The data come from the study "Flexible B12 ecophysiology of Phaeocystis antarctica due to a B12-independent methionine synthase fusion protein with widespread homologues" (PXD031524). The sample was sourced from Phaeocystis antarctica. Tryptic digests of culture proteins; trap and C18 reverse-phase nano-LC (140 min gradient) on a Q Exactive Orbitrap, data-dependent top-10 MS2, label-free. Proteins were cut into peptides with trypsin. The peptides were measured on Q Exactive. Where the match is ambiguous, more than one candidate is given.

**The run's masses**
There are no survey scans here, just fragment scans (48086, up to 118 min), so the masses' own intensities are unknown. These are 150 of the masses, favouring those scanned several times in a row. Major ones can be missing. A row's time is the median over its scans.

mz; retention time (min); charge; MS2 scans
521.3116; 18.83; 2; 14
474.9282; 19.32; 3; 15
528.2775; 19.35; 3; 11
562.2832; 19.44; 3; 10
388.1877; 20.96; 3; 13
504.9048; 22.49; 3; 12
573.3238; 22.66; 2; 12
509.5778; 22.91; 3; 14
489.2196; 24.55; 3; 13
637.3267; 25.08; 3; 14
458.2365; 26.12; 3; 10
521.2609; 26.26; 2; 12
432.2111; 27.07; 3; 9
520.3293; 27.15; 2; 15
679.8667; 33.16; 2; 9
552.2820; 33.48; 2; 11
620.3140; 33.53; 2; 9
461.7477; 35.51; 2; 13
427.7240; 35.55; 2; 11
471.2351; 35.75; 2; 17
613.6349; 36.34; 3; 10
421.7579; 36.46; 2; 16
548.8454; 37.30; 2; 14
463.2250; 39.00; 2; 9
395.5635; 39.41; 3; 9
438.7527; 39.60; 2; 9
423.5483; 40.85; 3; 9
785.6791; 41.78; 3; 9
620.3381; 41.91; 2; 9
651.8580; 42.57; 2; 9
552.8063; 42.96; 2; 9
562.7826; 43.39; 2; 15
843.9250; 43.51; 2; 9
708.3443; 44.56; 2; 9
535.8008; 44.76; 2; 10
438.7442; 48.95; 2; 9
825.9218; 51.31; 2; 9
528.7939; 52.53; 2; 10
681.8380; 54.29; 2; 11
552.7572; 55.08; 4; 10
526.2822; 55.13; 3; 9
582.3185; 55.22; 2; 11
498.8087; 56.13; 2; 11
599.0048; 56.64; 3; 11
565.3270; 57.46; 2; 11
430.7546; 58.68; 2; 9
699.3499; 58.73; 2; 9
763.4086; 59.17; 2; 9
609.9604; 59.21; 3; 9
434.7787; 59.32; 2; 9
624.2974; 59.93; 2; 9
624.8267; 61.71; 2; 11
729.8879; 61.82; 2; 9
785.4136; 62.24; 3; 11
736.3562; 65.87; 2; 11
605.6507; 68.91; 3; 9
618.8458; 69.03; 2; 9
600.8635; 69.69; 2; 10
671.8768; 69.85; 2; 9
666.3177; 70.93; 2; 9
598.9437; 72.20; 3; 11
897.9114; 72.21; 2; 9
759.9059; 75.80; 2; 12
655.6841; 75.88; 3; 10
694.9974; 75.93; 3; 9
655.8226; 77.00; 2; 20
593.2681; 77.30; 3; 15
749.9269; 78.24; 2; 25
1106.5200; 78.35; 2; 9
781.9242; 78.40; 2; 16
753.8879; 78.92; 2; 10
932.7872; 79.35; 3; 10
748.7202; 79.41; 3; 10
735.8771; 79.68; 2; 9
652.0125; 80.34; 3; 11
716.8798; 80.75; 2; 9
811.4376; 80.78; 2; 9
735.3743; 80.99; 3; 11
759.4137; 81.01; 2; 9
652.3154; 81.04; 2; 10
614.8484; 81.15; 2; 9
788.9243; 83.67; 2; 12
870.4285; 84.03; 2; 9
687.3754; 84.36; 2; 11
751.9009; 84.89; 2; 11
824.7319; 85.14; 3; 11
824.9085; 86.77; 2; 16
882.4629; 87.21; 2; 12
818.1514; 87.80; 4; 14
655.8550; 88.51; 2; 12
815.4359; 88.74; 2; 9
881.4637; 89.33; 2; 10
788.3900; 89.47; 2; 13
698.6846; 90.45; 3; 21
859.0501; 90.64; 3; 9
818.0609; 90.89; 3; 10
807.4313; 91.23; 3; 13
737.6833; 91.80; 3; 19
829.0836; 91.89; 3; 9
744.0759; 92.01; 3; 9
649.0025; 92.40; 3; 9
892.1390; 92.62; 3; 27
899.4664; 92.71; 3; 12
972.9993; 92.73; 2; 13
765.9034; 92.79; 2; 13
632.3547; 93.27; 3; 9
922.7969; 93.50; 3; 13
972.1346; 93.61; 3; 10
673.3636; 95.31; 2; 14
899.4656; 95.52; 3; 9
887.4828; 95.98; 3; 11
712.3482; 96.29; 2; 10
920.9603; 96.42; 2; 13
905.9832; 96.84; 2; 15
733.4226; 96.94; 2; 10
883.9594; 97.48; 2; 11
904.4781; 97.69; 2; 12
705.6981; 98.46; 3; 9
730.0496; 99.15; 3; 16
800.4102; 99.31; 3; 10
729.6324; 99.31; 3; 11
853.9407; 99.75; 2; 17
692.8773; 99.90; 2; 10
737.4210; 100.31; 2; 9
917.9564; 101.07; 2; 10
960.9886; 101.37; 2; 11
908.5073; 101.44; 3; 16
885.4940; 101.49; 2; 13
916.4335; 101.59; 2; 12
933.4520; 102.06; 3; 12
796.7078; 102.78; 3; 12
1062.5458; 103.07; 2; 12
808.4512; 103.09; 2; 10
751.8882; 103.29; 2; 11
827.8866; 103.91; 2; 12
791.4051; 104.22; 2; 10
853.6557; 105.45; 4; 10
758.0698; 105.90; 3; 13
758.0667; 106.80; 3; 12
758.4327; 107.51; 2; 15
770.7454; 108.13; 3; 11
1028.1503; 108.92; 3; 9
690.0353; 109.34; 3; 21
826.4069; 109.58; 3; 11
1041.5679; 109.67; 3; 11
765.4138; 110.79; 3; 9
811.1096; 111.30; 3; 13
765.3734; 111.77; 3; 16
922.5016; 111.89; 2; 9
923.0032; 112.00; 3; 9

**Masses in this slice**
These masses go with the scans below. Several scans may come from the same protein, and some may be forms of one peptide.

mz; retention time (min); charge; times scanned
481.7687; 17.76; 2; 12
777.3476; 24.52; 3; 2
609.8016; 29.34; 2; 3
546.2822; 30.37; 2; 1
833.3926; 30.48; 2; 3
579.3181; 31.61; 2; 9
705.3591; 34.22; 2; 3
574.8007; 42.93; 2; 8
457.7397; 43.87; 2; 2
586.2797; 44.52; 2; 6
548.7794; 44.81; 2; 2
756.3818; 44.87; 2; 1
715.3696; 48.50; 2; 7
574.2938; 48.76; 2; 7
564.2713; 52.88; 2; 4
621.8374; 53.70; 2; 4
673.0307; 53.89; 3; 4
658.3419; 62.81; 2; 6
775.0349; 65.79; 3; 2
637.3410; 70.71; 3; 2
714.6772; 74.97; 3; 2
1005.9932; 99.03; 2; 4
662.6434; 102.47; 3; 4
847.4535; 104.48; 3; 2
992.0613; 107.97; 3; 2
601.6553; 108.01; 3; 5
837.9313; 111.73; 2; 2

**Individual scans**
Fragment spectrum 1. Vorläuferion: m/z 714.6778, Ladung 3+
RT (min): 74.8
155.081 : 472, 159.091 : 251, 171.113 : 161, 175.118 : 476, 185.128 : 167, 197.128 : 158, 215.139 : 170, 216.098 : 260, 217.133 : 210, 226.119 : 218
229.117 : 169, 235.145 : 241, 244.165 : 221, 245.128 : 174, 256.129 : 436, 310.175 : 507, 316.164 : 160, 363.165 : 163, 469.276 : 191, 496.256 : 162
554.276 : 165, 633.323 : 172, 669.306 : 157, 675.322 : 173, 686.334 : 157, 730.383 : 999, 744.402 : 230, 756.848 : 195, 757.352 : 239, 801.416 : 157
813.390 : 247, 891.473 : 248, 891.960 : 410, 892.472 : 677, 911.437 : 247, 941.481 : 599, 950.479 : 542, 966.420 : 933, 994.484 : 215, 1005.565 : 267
What each peak is: b2 (155.08), immonium W (159.09), b3 (256.13), y2 (310.18), internal TNF (363.17), y3 (496.26), y11++ (675.32), b13-NH3++ (686.33), y12++ (756.85), y12++ isotope (757.35), y13++ (813.39), y7 (966.42), y16++ (994.48)
Proposed sequence: GPTNFLYGPTKPDEEWYK 90%

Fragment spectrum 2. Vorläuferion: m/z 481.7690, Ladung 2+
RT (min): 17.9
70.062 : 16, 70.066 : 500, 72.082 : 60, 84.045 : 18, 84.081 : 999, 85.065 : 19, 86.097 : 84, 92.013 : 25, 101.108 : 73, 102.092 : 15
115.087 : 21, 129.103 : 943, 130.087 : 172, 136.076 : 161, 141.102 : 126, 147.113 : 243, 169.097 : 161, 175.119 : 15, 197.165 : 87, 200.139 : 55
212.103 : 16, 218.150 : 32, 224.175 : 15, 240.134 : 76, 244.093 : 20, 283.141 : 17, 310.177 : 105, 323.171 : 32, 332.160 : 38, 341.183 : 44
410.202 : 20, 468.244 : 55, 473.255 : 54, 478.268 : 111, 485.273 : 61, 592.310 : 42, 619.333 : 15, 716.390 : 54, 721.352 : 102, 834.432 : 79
What each peak is: immonium E-H2O (84.05), immonium K-NH3 (84.08), immonium L/I (86.10), a1 (101.11), y1-H2O (129.10), y1-NH3 (130.09), y1 (147.11), b2-H2O (240.13), b4-NH3 (468.24), prec-NH3++ (473.26), y4 (478.27), b4 (485.27), y5 (592.31), y7 (834.43)
Proposed sequence: KEINAM[Oxidation]LK 98%

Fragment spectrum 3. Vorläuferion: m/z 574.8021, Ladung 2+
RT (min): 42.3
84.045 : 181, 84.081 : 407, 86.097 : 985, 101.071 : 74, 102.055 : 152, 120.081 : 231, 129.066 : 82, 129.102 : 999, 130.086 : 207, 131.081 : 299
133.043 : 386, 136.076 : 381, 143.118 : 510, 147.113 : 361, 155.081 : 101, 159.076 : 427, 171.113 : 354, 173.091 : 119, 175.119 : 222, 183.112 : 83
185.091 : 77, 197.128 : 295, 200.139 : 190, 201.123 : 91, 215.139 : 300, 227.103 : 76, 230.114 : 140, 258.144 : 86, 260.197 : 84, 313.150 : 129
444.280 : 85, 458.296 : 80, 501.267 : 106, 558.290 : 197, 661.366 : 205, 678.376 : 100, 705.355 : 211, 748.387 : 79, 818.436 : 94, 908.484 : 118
What each peak is: immonium E-H2O (84.05), immonium K-NH3 (84.08), immonium L/I (86.10), immonium Q (101.07), immonium E (102.06), immonium F (120.08), y1-H2O (129.10), y1-NH3 (130.09), a2 (131.08), y1 (147.11), b2 (159.08), b3 (230.11), y2-NH3 (258.14), b4-H2O (313.15), y4 (501.27), y5 (558.29), y6 (705.36), y7 (818.44)
Proposed sequence: SAATLFGPEQK 99%

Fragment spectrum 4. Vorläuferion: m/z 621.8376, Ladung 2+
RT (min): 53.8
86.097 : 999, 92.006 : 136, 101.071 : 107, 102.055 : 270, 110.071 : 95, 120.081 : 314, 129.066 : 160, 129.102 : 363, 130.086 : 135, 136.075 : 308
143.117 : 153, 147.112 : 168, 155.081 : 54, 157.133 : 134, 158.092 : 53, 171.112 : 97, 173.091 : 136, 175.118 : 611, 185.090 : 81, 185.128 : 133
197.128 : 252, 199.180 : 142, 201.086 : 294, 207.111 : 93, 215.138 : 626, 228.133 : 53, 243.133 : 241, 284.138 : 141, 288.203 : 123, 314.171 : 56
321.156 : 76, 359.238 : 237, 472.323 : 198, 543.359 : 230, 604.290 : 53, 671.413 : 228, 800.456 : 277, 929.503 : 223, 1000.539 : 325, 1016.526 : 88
What each peak is: immonium L/I (86.10), immonium Q (101.07), a1 (102.06), internal LA-CO (157.13), y1-NH3 (158.09), internal AE-CO (173.09), y1 (175.12), internal LA (185.13), internal AE (201.09), a2 (215.14), b2 (243.13), y2 (288.20), b3 (314.17), y3 (359.24), y4 (472.32), y5 (543.36), y6 (671.41), y7 (800.46), y8 (929.50), y9 (1000.54)
Proposed sequence: ELAEEQALALR 99%

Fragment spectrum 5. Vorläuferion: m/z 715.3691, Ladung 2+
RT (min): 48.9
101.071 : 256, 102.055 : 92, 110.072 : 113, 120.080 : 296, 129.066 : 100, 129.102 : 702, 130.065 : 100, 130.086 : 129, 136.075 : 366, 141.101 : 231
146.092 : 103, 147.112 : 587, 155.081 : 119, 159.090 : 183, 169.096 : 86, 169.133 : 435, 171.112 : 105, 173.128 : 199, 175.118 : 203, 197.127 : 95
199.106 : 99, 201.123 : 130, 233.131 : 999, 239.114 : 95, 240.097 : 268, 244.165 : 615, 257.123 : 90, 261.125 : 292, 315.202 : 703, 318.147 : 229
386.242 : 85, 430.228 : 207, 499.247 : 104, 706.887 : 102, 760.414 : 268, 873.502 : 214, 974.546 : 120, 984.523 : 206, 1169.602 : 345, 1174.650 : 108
What each peak is: immonium Q (101.07), immonium E (102.06), y1-H2O (129.10), y1-NH3 (130.09), y1 (147.11), b2-CH4SO (197.13), y2-NH3 (201.12), a2 (233.13), internal GQA (257.12), b2 (261.13), y3 (315.20), b3 (318.15), y4 (430.23), y9 (984.52), y11 (1169.60)
Proposed sequence: M[Oxidation]IGQAELLQDPAK 99%

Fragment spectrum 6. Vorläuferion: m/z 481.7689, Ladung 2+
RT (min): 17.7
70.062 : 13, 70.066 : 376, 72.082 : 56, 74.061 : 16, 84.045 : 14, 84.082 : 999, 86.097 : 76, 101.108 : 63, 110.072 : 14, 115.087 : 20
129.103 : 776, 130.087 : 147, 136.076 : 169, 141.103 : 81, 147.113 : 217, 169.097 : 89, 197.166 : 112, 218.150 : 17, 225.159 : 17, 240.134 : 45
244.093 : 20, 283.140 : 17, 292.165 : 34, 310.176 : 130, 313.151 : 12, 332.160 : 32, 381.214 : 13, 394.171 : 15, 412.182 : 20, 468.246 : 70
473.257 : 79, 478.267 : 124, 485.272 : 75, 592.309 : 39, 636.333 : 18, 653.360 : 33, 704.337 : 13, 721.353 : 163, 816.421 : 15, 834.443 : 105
The same precursor as scan 2 and at about the same time. The peaks in common include scan 2's b4, y1, y4, y5 and y7.
What each peak is: immonium E-H2O (84.05), immonium K-NH3 (84.08), immonium L/I (86.10), a1 (101.11), y1-H2O (129.10), y1-NH3 (130.09), y1 (147.11), b2-H2O (240.13), b4-NH3 (468.25), prec-NH3++ (473.26), y4 (478.27), b4 (485.27), y5 (592.31), b7 (816.42), y7 (834.44)
Proposed sequence: KEINAM[Oxidation]LK 75%; EQKVPAYK 10%

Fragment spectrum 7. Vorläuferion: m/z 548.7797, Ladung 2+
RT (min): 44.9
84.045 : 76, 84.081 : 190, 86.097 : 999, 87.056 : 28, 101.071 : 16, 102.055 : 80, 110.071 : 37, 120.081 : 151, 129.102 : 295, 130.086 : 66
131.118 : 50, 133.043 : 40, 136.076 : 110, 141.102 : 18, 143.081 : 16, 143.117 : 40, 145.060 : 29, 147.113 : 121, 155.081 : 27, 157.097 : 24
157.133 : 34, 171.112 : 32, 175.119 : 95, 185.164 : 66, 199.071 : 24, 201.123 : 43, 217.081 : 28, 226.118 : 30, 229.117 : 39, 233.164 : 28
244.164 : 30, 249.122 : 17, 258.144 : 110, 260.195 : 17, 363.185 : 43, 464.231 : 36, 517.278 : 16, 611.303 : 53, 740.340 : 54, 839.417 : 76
What each peak is: immonium E-H2O (84.05), immonium K-NH3 (84.08), immonium L/I (86.10), immonium E (102.06), immonium F (120.08), y1-H2O (129.10), y1-NH3 (130.09), internal GI-CO (143.12), b2 (145.06), y1 (147.11), internal GI (171.11), internal TD-H2O (199.07), internal VE-CO (201.12), internal TD (217.08), internal VE (229.12), internal FT (249.12), b3 (258.14), y3 (363.19), y4 (464.23), y5 (611.30), y6 (740.34), y7 (839.42)
Proposed sequence: SGIVEFTTDK 99%

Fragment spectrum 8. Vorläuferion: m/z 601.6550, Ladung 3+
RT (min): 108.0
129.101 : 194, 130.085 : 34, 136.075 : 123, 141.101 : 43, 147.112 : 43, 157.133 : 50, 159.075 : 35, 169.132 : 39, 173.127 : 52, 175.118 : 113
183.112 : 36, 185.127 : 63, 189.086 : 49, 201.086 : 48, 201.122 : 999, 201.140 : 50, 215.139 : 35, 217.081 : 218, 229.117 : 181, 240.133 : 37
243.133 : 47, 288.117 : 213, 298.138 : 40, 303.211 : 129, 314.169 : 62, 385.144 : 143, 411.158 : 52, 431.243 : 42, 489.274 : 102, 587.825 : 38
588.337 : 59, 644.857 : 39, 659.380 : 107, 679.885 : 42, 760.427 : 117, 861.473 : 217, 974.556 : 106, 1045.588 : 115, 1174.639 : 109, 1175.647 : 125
What each peak is: y1-H2O (129.10), y1-NH3 (130.09), y1 (147.11), internal AI-CO (157.13), internal AI (185.13), internal SE-CO (189.09), internal EA (201.09), a2 (201.12), internal LT (215.14), internal SE (217.08), b2 (229.12), internal IE (243.13), internal SEA (288.12), b3-H2O (298.14), y2 (303.21), internal EAI (314.17), y8++ (431.24), y4 (489.27), y11++ (587.83), y5 (588.34), y6 (659.38), y13++ (679.89), y7 (760.43), y8 (861.47), y9 (974.56), y10 (1045.59), y11 (1174.64), y11 isotope (1175.65)
Proposed sequence: DLSEAIEALTTAVADRK 99%

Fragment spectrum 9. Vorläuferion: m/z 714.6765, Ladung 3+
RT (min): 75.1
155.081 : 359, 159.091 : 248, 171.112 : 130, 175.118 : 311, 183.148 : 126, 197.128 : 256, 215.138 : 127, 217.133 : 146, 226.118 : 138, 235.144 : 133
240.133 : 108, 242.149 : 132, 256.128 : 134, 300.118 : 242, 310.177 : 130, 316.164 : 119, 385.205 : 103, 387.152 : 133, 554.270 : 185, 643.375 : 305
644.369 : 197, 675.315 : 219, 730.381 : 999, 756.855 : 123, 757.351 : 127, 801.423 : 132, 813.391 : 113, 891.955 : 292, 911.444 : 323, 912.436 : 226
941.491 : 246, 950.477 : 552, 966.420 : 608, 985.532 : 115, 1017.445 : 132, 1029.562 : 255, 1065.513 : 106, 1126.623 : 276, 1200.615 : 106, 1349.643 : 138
Same precursor as scan 1 and at about the same time. Recurring here: scan 1's b2, b3, y2, y7, y11++, y12++ and y13++.
What each peak is: b2 (155.08), immonium W (159.09), b3 (256.13), y2 (310.18), y11++ (675.32), y12++ (756.86), y12++ isotope (757.35), y13++ (813.39), y7 (966.42), y11 (1349.64)
Proposed sequence: GPTNFLYGPTKPDEEWYK 90%

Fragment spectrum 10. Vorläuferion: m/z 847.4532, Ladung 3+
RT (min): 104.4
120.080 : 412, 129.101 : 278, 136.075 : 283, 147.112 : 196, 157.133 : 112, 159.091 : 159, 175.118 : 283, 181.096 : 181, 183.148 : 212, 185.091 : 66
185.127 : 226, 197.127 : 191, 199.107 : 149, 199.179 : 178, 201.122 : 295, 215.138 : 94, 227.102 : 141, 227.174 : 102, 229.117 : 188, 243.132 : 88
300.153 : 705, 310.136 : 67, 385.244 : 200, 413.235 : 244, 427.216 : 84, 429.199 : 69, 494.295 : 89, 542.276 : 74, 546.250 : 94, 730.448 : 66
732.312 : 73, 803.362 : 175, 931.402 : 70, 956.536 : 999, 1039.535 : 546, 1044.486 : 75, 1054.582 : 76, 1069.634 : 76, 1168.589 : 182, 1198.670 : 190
What each peak is: y1 (175.12), internal PTVE (427.22), y6 (730.45), b7 (732.31), b8 (803.36), b9 (931.40), y8 (956.54), b10 (1044.49), y9 (1069.63), y10 (1198.67)
Proposed sequence: AAEEAM[Oxidation]LAQLPTVELPETLLVER via the M+1 peak 90%

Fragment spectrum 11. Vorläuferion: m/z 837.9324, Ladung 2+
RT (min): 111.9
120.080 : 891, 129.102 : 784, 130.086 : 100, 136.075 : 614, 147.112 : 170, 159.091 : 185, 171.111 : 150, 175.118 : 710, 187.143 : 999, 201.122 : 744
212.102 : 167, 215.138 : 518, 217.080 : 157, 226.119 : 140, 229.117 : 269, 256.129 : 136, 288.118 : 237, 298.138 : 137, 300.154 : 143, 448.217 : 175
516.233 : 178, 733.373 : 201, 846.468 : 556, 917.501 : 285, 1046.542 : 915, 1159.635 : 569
Relative to scan 8, the neutral mass is about 128.09 Da lighter. Recurring here: that scan's b2. Moved by the same mass: scan 8's y2 to 175.12 (y1 here), y8 to 733.37 (y7 here), y9 to 846.47 (y8 here), y10 to 917.50 (y9 here), y11 to 1046.54 (y10 here).
What each peak is: internal AV (171.11), y1 (175.12), internal LT-CO (187.14), a2 (201.12), internal LT (215.14), internal SE (217.08), b2 (229.12), internal SEA (288.12), b3-H2O (298.14), b5 (516.23), y7 (733.37), y8 (846.47), y9 (917.50), y10 (1046.54), y11 (1159.64)
Proposed sequence: DLSEAIEALTTAVADR 90%

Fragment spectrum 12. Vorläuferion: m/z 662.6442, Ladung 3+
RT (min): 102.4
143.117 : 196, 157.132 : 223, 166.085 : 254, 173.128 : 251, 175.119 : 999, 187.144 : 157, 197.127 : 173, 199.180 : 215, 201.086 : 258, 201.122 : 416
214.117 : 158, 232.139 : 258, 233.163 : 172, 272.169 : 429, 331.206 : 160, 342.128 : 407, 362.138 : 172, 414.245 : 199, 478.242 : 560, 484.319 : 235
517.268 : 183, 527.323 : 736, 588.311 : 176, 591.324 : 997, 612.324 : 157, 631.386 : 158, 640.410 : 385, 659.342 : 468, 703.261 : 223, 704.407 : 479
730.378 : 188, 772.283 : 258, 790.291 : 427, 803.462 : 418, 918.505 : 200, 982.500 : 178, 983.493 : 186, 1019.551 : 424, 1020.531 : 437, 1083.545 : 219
What each peak is: y1 (175.12), y2 (232.14), y3 (331.21), internal DPE (342.13), b3 (362.14), y4-CH4SO (414.25), y4 (478.24), y5 (591.32), y6-CH4SO (640.41), b6 (703.26), y6 (704.41), b7-H2O (772.28), b7 (790.29), y8-CH4SO (918.51), y8 (982.50), y9-CH4SO (1019.55), y9 (1083.55)
Proposed sequence: VM[Oxidation]DPEDSITDYLLM[Oxidation]VGR 99%

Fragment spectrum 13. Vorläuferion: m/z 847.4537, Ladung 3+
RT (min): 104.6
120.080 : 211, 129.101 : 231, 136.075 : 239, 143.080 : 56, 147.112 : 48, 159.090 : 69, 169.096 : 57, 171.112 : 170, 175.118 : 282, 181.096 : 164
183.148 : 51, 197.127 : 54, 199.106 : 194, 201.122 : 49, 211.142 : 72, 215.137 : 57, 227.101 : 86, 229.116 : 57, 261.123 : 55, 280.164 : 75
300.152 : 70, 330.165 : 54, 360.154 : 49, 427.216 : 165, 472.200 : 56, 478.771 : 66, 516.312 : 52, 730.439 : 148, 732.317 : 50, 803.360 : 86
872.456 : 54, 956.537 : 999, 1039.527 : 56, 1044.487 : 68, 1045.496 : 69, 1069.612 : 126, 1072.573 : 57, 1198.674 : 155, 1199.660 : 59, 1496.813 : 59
What each peak is: b2 (143.08), internal PT-CO (171.11), y1 (175.12), internal PT-H2O (181.10), internal LP-CO (183.15), internal TL-H2O (197.13), internal PT (199.11), internal TV (201.12), internal LP (211.14), internal TL (215.14), internal PE (227.10), internal VE (229.12), internal M[Oxidation]L (261.12), internal TVE (330.17), internal PTVE (427.22), b5 (472.20), y8++ (478.77), y4 (516.31), y6 (730.44), b7 (732.32), b8 (803.36), y8 (956.54), b10 (1044.49), b10 isotope (1045.50), y9 (1069.61), y10 (1198.67)
Proposed sequence: AAEEAM[Oxidation]LAQLPTVELPETLLVER via the M+1 peak 99%

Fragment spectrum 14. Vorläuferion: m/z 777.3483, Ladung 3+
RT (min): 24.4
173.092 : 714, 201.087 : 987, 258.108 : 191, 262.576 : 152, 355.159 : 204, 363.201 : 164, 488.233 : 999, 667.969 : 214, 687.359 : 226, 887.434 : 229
What each peak is: a2 (173.09), b2 (201.09), internal AAD (258.11), internal PAAD (355.16), y4 (488.23), y6 (687.36), y8 (887.43)
Proposed sequence: AEEPAADAEGGSGTAEAEAKPEDK 60%

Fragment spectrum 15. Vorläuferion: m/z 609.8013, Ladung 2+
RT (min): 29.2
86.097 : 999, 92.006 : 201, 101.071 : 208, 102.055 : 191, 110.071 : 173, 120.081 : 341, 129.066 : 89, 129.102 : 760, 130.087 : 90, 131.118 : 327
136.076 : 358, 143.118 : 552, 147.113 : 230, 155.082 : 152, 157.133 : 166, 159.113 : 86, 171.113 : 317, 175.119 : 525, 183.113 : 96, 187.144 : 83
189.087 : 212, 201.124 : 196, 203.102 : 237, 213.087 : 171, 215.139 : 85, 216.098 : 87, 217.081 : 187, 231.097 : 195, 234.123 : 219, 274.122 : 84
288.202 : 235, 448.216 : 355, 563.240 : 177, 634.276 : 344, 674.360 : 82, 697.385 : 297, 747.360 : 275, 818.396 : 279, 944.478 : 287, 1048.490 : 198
What each peak is: immonium L/I (86.10), immonium E (102.06), a2 (143.12), b2 (171.11), y1 (175.12), y4 (448.22), y5 (563.24), y6 (634.28), y7 (747.36), y8 (818.40), y10 (1048.49)
Proposed sequence: AVTEALADGTDR 99%

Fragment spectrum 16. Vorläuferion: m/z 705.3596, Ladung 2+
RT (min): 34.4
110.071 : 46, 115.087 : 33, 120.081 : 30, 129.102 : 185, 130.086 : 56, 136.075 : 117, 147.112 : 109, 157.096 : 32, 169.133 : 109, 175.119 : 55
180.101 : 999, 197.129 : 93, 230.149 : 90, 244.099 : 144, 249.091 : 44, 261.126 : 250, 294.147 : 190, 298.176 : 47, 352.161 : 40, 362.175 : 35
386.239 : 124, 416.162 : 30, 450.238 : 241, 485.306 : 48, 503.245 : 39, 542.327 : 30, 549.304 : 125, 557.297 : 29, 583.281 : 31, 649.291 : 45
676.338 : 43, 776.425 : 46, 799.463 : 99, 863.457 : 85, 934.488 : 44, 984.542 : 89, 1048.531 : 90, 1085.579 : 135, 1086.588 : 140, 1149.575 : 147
What each peak is: y1-H2O (129.10), y1-NH3 (130.09), y1 (147.11), b2-CH4SO (197.13), y2-CH4SO (230.15), b2 (261.13), y2 (294.15), b3-CH4SO (298.18), b3 (362.18), y4-CH4SO (386.24), y4 (450.24), y5-CH4SO (485.31), y5 (549.30), y8 (776.43), y9-CH4SO (799.46), y9 (863.46), y10 (934.49), y12-CH4SO (984.54), y12 (1048.53), y13 (1149.58)
Proposed sequence: LM[Oxidation]TGGASGGIVGVM[Oxidation]K 99%

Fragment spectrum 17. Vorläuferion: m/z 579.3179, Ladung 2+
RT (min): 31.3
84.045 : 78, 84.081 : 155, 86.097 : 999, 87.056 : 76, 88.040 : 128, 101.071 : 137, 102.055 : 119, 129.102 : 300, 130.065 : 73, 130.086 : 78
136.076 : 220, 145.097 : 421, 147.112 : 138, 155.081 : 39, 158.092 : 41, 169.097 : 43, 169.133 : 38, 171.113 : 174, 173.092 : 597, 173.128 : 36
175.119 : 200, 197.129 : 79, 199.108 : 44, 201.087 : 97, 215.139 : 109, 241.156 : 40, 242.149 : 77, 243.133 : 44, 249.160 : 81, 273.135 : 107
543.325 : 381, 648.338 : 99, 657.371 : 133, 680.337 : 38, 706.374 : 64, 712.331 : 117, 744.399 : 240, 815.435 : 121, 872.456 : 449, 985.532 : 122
What each peak is: immonium L/I (86.10), immonium N (87.06), a2 (145.10), b2-H2O (155.08), y1-NH3 (158.09), internal LG (171.11), b2 (173.09), y1 (175.12), internal ALG (242.15), y5 (543.33), y6 (657.37), y7 (744.40), y8 (815.44), y9 (872.46)
Proposed sequence: TALGASNPSALR 99%

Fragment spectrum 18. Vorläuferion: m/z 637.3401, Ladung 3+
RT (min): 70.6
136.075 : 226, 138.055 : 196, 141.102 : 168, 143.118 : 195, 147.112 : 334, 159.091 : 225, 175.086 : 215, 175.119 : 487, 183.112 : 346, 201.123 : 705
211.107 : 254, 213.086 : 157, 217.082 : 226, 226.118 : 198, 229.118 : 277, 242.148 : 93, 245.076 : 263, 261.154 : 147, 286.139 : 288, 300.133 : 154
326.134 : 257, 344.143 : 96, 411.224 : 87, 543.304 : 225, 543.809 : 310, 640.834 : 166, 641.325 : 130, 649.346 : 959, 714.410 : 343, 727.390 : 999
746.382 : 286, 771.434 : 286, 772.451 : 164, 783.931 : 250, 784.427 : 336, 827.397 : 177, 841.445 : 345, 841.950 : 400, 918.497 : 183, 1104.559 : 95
What each peak is: y1 (175.12), a2 (201.12), b2-H2O (211.11), internal PD (213.09), internal DE-CO (217.08), b2 (229.12), internal DE (245.08), internal DIG (286.14), b3-H2O (326.13), b3 (344.14), y9++ (543.30), y11-NH3++ (640.83), y11++ (649.35), y13++ (727.39), y14++ (783.93), y14++ isotope (784.43), y15++ (841.45), y15++ isotope (841.95)
Proposed sequence: EVDIGVPDENGRLEVLR 90%

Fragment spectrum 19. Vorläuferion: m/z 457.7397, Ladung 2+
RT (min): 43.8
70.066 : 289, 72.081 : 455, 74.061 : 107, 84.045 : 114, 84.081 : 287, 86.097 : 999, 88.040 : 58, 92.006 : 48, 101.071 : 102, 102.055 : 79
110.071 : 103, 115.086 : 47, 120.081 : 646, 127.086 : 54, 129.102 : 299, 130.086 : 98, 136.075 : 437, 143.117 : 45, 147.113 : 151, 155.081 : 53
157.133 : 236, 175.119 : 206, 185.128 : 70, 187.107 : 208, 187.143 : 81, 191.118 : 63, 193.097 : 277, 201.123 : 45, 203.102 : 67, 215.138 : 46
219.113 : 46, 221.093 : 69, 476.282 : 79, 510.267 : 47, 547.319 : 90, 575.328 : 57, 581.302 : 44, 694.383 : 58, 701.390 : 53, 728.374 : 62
What each peak is: immonium T (74.06), immonium L/I (86.10), immonium F (120.08), immonium Y (136.08), y1 (175.12), internal TI-CO (187.14), internal FA-CO (191.12), a2 (193.10), internal IS (201.12), internal TI (215.14), internal FA (219.11), b2 (221.09), y4 (476.28), y5 (547.32), y6 (694.38)
Proposed sequence: GYFATISR 98%

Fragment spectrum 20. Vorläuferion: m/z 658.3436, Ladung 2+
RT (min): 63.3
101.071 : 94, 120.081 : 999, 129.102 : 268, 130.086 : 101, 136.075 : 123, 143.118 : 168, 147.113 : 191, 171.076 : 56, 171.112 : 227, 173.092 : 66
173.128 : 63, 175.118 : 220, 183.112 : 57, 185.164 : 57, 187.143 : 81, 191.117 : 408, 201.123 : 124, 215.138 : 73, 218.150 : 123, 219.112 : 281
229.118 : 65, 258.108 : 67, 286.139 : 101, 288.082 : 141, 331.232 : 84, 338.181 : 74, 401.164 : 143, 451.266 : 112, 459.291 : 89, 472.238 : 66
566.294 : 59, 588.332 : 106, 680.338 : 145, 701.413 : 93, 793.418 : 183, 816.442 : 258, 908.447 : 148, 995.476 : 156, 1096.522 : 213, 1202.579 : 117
What each peak is: immonium Q (101.07), y1-H2O (129.10), y1-NH3 (130.09), a2 (143.12), y1 (147.11), b2 (171.11), y2-NH3 (201.12), y2 (218.15), b3 (286.14), internal GDD (288.08), y3 (331.23), b4 (401.16), y4 (459.29), y5 (588.33), y6 (701.41), y7 (816.44), y11 (1202.58)
Proposed sequence: LGDDVDLEQLAK 99%

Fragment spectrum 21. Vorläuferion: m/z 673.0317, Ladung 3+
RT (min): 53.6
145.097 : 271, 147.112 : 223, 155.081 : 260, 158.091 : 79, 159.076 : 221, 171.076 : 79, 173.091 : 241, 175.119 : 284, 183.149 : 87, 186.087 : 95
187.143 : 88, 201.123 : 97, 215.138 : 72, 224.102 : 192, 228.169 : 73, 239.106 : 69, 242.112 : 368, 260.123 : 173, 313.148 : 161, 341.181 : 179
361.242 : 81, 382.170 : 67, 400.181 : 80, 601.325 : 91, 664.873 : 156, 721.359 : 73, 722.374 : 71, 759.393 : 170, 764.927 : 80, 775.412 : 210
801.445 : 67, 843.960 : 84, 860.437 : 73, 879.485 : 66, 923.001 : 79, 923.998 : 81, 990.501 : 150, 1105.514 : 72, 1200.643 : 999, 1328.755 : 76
What each peak is: a2 (145.10), y1 (147.11), b2-H2O (155.08), internal QG-CO (158.09), internal SA (159.08), b2 (173.09), internal QG (186.09), internal TL-CO (187.14), internal TV (201.12), internal TL (215.14), internal VK (228.17), b3-H2O (242.11), b3 (260.12), b4-H2O (313.15), y3 (361.24), b5-H2O (400.18), y12++ (664.87), y14++ (764.93), y7 (775.41), y16++ (843.96), y17++ (879.49), y18++ (923.00), y9 (990.50), y11 (1200.64), y12 (1328.76)
Proposed sequence: ATSASATVKPLSQGELDTLK 99%

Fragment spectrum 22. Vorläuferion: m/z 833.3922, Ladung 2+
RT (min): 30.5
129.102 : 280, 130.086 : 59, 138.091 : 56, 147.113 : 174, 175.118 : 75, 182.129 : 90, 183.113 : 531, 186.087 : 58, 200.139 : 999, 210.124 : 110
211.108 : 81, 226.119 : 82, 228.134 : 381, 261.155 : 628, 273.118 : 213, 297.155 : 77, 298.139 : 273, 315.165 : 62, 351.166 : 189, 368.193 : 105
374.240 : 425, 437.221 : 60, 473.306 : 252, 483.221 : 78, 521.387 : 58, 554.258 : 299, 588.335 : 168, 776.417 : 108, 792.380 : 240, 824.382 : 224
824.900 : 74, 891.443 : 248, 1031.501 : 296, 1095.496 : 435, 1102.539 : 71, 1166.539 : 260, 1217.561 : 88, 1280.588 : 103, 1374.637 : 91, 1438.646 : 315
What each peak is: y1-H2O (129.10), y1-NH3 (130.09), y1 (147.11), internal AN (186.09), a2 (200.14), b2-H2O (210.12), b2-NH3 (211.11), b2 (228.13), y2 (261.16), internal SAN (273.12), b3-H2O (297.16), b3-NH3 (298.14), b3 (315.17), b4-H2O (368.19), y3 (374.24), y8-H2O++ (437.22), y4 (473.31), b5-NH3 (483.22), b6-NH3 (554.26), y5 (588.34), y7 (776.42), prec-H2O++ (824.38), y8 (891.44), y10-CH4SO (1031.50), y10 (1095.50), y11-CH4SO (1102.54), y11 (1166.54), y12 (1280.59), y14 (1438.65)
Proposed sequence: QVSANAGM[Oxidation]DSTDVLNK 99%

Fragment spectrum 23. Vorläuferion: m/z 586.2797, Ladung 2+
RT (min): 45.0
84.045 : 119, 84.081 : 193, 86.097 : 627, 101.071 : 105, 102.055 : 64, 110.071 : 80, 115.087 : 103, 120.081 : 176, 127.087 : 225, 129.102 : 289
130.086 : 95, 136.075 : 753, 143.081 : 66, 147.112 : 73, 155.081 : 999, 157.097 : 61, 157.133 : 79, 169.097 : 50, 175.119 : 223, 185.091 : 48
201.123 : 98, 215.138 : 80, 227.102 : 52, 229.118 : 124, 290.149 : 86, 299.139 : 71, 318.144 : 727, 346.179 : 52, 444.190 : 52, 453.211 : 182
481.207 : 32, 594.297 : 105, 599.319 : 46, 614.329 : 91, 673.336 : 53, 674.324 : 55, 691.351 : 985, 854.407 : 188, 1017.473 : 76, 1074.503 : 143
What each peak is: immonium Q-NH3 (84.05), immonium Q (101.07), immonium F (120.08), a2 (127.09), immonium Y (136.08), b2 (155.08), internal PS-CO (157.10), y1 (175.12), internal PS (185.09), a3 (290.15), b3 (318.14), y6++ (346.18), a4 (453.21), b4 (481.21), y5 (594.30), y6-H2O (673.34), y6-NH3 (674.32), y6 (691.35), y7 (854.41), y8 (1017.47), y9 (1074.50)
Proposed sequence: PGYYPSFQGR 99%

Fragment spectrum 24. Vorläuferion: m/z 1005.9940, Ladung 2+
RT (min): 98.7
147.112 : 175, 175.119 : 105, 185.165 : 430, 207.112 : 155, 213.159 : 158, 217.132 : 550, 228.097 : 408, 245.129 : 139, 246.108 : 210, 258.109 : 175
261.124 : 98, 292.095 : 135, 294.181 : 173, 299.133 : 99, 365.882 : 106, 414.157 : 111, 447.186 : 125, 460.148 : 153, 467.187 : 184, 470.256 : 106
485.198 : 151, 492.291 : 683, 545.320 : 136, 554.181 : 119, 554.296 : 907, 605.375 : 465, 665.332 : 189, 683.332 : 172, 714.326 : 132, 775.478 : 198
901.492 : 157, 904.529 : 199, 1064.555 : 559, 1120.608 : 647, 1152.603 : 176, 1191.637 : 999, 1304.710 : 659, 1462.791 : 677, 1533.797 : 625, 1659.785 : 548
What each peak is: y1 (175.12), internal VI-CO (185.17), internal VI (213.16), b3-CH4SO (228.10), internal GEA (258.11), b3 (292.10), b5-H2O (460.15), b6-CH4SO (485.20), y4 (492.29), y5 (605.38), y7 (775.48), y8 (904.53), y10 (1120.61), y11 (1191.64), y12 (1304.71), y14 (1462.79), y15 (1533.80), b18-CH4SO (1659.79)
Proposed sequence: SGM[Oxidation]GEAGTLASEEAVIGFLR 99%

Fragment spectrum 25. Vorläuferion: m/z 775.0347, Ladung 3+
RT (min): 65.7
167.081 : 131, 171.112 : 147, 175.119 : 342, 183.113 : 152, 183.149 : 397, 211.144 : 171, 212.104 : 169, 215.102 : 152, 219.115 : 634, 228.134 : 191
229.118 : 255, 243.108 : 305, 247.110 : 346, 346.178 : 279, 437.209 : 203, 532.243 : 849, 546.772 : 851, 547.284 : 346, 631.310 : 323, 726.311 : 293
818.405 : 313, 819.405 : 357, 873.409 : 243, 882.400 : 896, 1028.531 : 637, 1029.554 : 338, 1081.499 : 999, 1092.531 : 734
What each peak is: internal AV (171.11), b2-CH4SO (183.11), internal PL-CO (183.15), internal PL (211.14), internal VD (215.10), a2 (219.12), internal QV (228.13), internal NQ (243.11), b2 (247.11), b3 (346.18), b5 (532.24), y10++ (546.77), b6 (631.31), y6 (726.31), b8 (873.41), y8 (882.40), y10 (1092.53)
Proposed sequence: M[Oxidation]VVDAVNQVDGSPLGVDM[Dioxidation]IGMK 30%; M[Oxidation]VVDAVNQVDGSPLGVDMIGM[Dioxidation]K 10%

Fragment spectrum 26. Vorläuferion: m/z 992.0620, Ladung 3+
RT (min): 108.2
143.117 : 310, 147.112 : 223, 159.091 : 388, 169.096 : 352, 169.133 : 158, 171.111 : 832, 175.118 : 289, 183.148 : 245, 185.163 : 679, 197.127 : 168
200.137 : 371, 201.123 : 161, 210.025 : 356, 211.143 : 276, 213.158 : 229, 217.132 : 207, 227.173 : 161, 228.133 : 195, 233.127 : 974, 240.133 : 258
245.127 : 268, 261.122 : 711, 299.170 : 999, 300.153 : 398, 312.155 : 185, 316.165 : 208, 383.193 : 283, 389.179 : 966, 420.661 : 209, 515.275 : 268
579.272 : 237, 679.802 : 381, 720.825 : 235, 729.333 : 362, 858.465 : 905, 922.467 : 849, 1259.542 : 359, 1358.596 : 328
What each peak is: none
Proposed sequence: no reliable match

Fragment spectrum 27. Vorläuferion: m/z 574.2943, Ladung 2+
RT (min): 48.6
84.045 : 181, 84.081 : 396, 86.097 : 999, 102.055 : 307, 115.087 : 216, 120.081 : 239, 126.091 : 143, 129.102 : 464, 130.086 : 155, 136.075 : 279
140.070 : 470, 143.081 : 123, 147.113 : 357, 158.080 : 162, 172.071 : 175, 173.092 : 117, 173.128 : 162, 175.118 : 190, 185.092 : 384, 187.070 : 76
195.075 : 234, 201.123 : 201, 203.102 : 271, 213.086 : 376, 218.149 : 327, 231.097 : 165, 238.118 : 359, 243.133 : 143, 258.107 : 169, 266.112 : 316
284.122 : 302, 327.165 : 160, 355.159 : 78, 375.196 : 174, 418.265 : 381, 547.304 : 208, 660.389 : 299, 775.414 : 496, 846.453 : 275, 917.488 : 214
What each peak is: immonium E-H2O (84.05), immonium K-NH3 (84.08), immonium L/I (86.10), a1 (102.06), internal AA-CO (115.09), y1-H2O (129.10), y1-NH3 (130.09), internal AA (143.08), y1 (147.11), internal TA (173.09), internal AD (187.07), y2-NH3 (201.12), a2 (203.10), b2-H2O (213.09), y2 (218.15), b2 (231.10), internal LE (243.13), internal AAD (258.11), b3-H2O (284.12), b4-H2O (355.16), y4 (418.27), y5 (547.30), y6 (660.39), y7 (775.41), y8 (846.45), y9 (917.49)
Proposed sequence: ETAADLESLAK 99%

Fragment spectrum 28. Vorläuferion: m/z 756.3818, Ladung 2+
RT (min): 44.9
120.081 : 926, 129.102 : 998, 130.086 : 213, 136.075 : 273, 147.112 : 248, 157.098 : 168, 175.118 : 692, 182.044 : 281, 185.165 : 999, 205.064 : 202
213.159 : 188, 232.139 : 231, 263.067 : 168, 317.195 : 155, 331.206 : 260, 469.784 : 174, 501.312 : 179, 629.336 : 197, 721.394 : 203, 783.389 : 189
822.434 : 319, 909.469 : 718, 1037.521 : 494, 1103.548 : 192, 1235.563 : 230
What each peak is: immonium Y (136.08), y1 (175.12), a2 (185.17), b2 (213.16), y2 (232.14), internal DM[Oxidation] (263.07), y3 (331.21), y5 (501.31), y7 (721.39), y8 (822.43), y9 (909.47), y10 (1037.52)
Proposed sequence: LVDM[Oxidation]QSTGYGLVGR 99%

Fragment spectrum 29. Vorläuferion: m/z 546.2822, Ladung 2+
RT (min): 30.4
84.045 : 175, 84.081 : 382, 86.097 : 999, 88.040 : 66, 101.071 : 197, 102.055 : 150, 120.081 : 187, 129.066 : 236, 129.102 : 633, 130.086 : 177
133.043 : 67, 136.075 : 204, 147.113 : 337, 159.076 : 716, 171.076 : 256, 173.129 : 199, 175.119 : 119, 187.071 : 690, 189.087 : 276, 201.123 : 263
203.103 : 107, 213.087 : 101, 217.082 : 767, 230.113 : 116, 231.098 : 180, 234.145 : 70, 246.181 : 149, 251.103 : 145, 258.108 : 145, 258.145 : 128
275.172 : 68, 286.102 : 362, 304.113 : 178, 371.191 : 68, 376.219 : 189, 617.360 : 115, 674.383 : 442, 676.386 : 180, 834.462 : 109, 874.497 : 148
What each peak is: immonium E-H2O (84.05), immonium K-NH3 (84.08), immonium L/I (86.10), a1 (88.04), immonium E (102.06), y1-H2O (129.10), y1-NH3 (130.09), y1 (147.11), a2 (159.08), b2 (187.07), a3 (230.11), y2 (246.18), b3 (258.11), y6 (676.39), y8 (834.46)
Proposed sequence: DAASASLTEVK 99%
Apparently also in the isolation window: TDSLGAGLTQK (2+, m/z 545.79): b2 (217.08), y2 (275.17), b3 (304.11), y3 (376.22), y6 (617.36), y7 (674.38), y9 (874.50)

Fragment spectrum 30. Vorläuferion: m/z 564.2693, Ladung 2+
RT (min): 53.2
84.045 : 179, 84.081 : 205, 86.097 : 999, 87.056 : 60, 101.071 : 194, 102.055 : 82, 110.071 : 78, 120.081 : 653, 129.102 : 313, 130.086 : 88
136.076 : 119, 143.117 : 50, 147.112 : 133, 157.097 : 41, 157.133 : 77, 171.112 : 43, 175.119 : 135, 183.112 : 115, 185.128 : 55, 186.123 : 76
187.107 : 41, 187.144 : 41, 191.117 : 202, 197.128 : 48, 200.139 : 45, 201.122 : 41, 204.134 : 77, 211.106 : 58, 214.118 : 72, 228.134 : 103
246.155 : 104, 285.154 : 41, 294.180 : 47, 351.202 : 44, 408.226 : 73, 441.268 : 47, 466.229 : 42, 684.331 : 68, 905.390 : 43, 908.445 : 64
What each peak is: none
Proposed sequence: no reliable match

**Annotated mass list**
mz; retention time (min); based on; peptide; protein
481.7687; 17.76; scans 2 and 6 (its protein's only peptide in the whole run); KEINAM[Oxidation]LK; Uncharacterized protein (A0A7S0EGW1) (rests on one peptide)
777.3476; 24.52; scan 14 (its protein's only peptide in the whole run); AEEPAADAEGGSGTAEAEAKPEDK (uncertain); Uncharacterized protein (A0A7S0EED9), if the peptide is right (rests on one peptide)
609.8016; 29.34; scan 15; AVTEALADGTDR; DUF1995 domain-containing protein (A0A7S0HMG2)
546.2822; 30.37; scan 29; DAASASLTEVK; Uncharacterized protein (A0A7S0I3B8)
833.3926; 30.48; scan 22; QVSANAGM[Oxidation]DSTDVLNK; T-complex protein 1 subunit eta (A0A7S0EGC6)
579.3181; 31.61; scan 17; TALGASNPSALR; AAA+ ATPase domain-containing protein (A0A7S0EFU5)
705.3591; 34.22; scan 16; LM[Oxidation]TGGASGGIVGVM[Oxidation]K; Mitochondrial carrier protein (A0A7S0E9M4)
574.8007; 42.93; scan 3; SAATLFGPEQK; Ribosome assembly protein 3 (A0A7S0F3A5)
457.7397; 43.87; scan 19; GYFATISR; Mitochondrial carrier protein (A0A7S0E9M4)
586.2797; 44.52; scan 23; PGYYPSFQGR; Chlorophyll a-b binding protein, chloroplastic (A0A7S0I1Q4)
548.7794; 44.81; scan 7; SGIVEFTTDK; rpl27
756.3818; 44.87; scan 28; LVDM[Oxidation]QSTGYGLVGR; DUF1995 domain-containing protein (A0A7S0HMG2)
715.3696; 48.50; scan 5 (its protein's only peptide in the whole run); M[Oxidation]IGQAELLQDPAK; Uncharacterized protein (A0A7S0F0R2) (rests on one peptide)
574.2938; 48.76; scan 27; ETAADLESLAK; Chlorophyll a-b binding protein, chloroplastic (A0A7S0I1Q4)
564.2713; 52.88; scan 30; unknown; -
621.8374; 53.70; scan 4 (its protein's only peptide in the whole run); ELAEEQALALR; Uncharacterized protein (A0A7S0EFQ6) (rests on one peptide)
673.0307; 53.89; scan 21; ATSASATVKPLSQGELDTLK; Uncharacterized protein (A0A7S0I3B8)
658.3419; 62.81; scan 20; LGDDVDLEQLAK; AAA+ ATPase domain-containing protein (A0A7S0EFU5)
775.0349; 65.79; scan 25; M[Oxidation]VVDAVNQVDGSPLGVDM[Dioxidation]IGMK (only a guess); T-complex protein 1 subunit eta (A0A7S0EGC6), if the peptide is right
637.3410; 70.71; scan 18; EVDIGVPDENGRLEVLR; AAA+ ATPase domain-containing protein (A0A7S0EFU5)
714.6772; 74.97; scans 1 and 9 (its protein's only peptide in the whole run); GPTNFLYGPTKPDEEWYK; PDZ domain-containing protein (A0A7S0NC09) (rests on one peptide)
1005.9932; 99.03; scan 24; SGM[Oxidation]GEAGTLASEEAVIGFLR; Chlorophyll a-b binding protein, chloroplastic (A0A7S0I1Q4)
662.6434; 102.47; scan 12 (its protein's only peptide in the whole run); VM[Oxidation]DPEDSITDYLLM[Oxidation]VGR; Translocon-associated protein subunit beta (A0A7S0H5J1) (rests on one peptide)
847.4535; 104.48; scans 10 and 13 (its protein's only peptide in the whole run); AAEEAM[Oxidation]LAQLPTVELPETLLVER via the M+1 peak; Uncharacterized protein (A0A7S0F0R2) (rests on one peptide)
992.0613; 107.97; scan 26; unknown; -
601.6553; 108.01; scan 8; DLSEAIEALTTAVADRK; Ribosome assembly protein 3 (A0A7S0F3A5)
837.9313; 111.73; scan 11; DLSEAIEALTTAVADR; Ribosome assembly protein 3 (A0A7S0F3A5)

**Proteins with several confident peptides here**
- Scans 3, 8 and 11: 3 peptides of Ribosome assembly protein 3 (PANT1444_LOCUS16776, A0A7S0F3A5). These scans cover residues 112-128 and 156-166 of its 302 residues.
- Scans 5, 10 and 13: 2 peptides of Uncharacterized protein (PANT1444_LOCUS15177, A0A7S0F0R2). These scans cover residues 111-123 and 233-255 of its 387 residues.
- Scans 15 and 28: 2 peptides of DUF1995 domain-containing protein (PANT1444_LOCUS10846, A0A7S0HMG2). These scans cover residues 105-116 and 245-258 of its 351 residues.
- Scans 16 and 19: 2 peptides of Mitochondrial carrier protein (PANT1444_LOCUS5115, A0A7S0E9M4). These scans cover residues 175-182 and 239-253 of its 305 residues.
- Scans 17, 18 and 20: 3 peptides of AAA+ ATPase domain-containing protein (PANT1444_LOCUS8165, A0A7S0EFU5). These scans cover residues 6-22, 30-41 and 94-105 of its 281 residues.
- Scans 21 and 29: 2 peptides of Uncharacterized protein (PANT1444_LOCUS20065, A0A7S0I3B8). These scans cover residues 222-241 and 266-276 of its 356 residues.
- Scans 23, 24 and 27: 3 peptides of Chlorophyll a-b binding protein, chloroplastic (PANT1444_LOCUS19389, A0A7S0I1Q4). These scans cover residues 52-62, 79-98 and 201-210 of its 228 residues.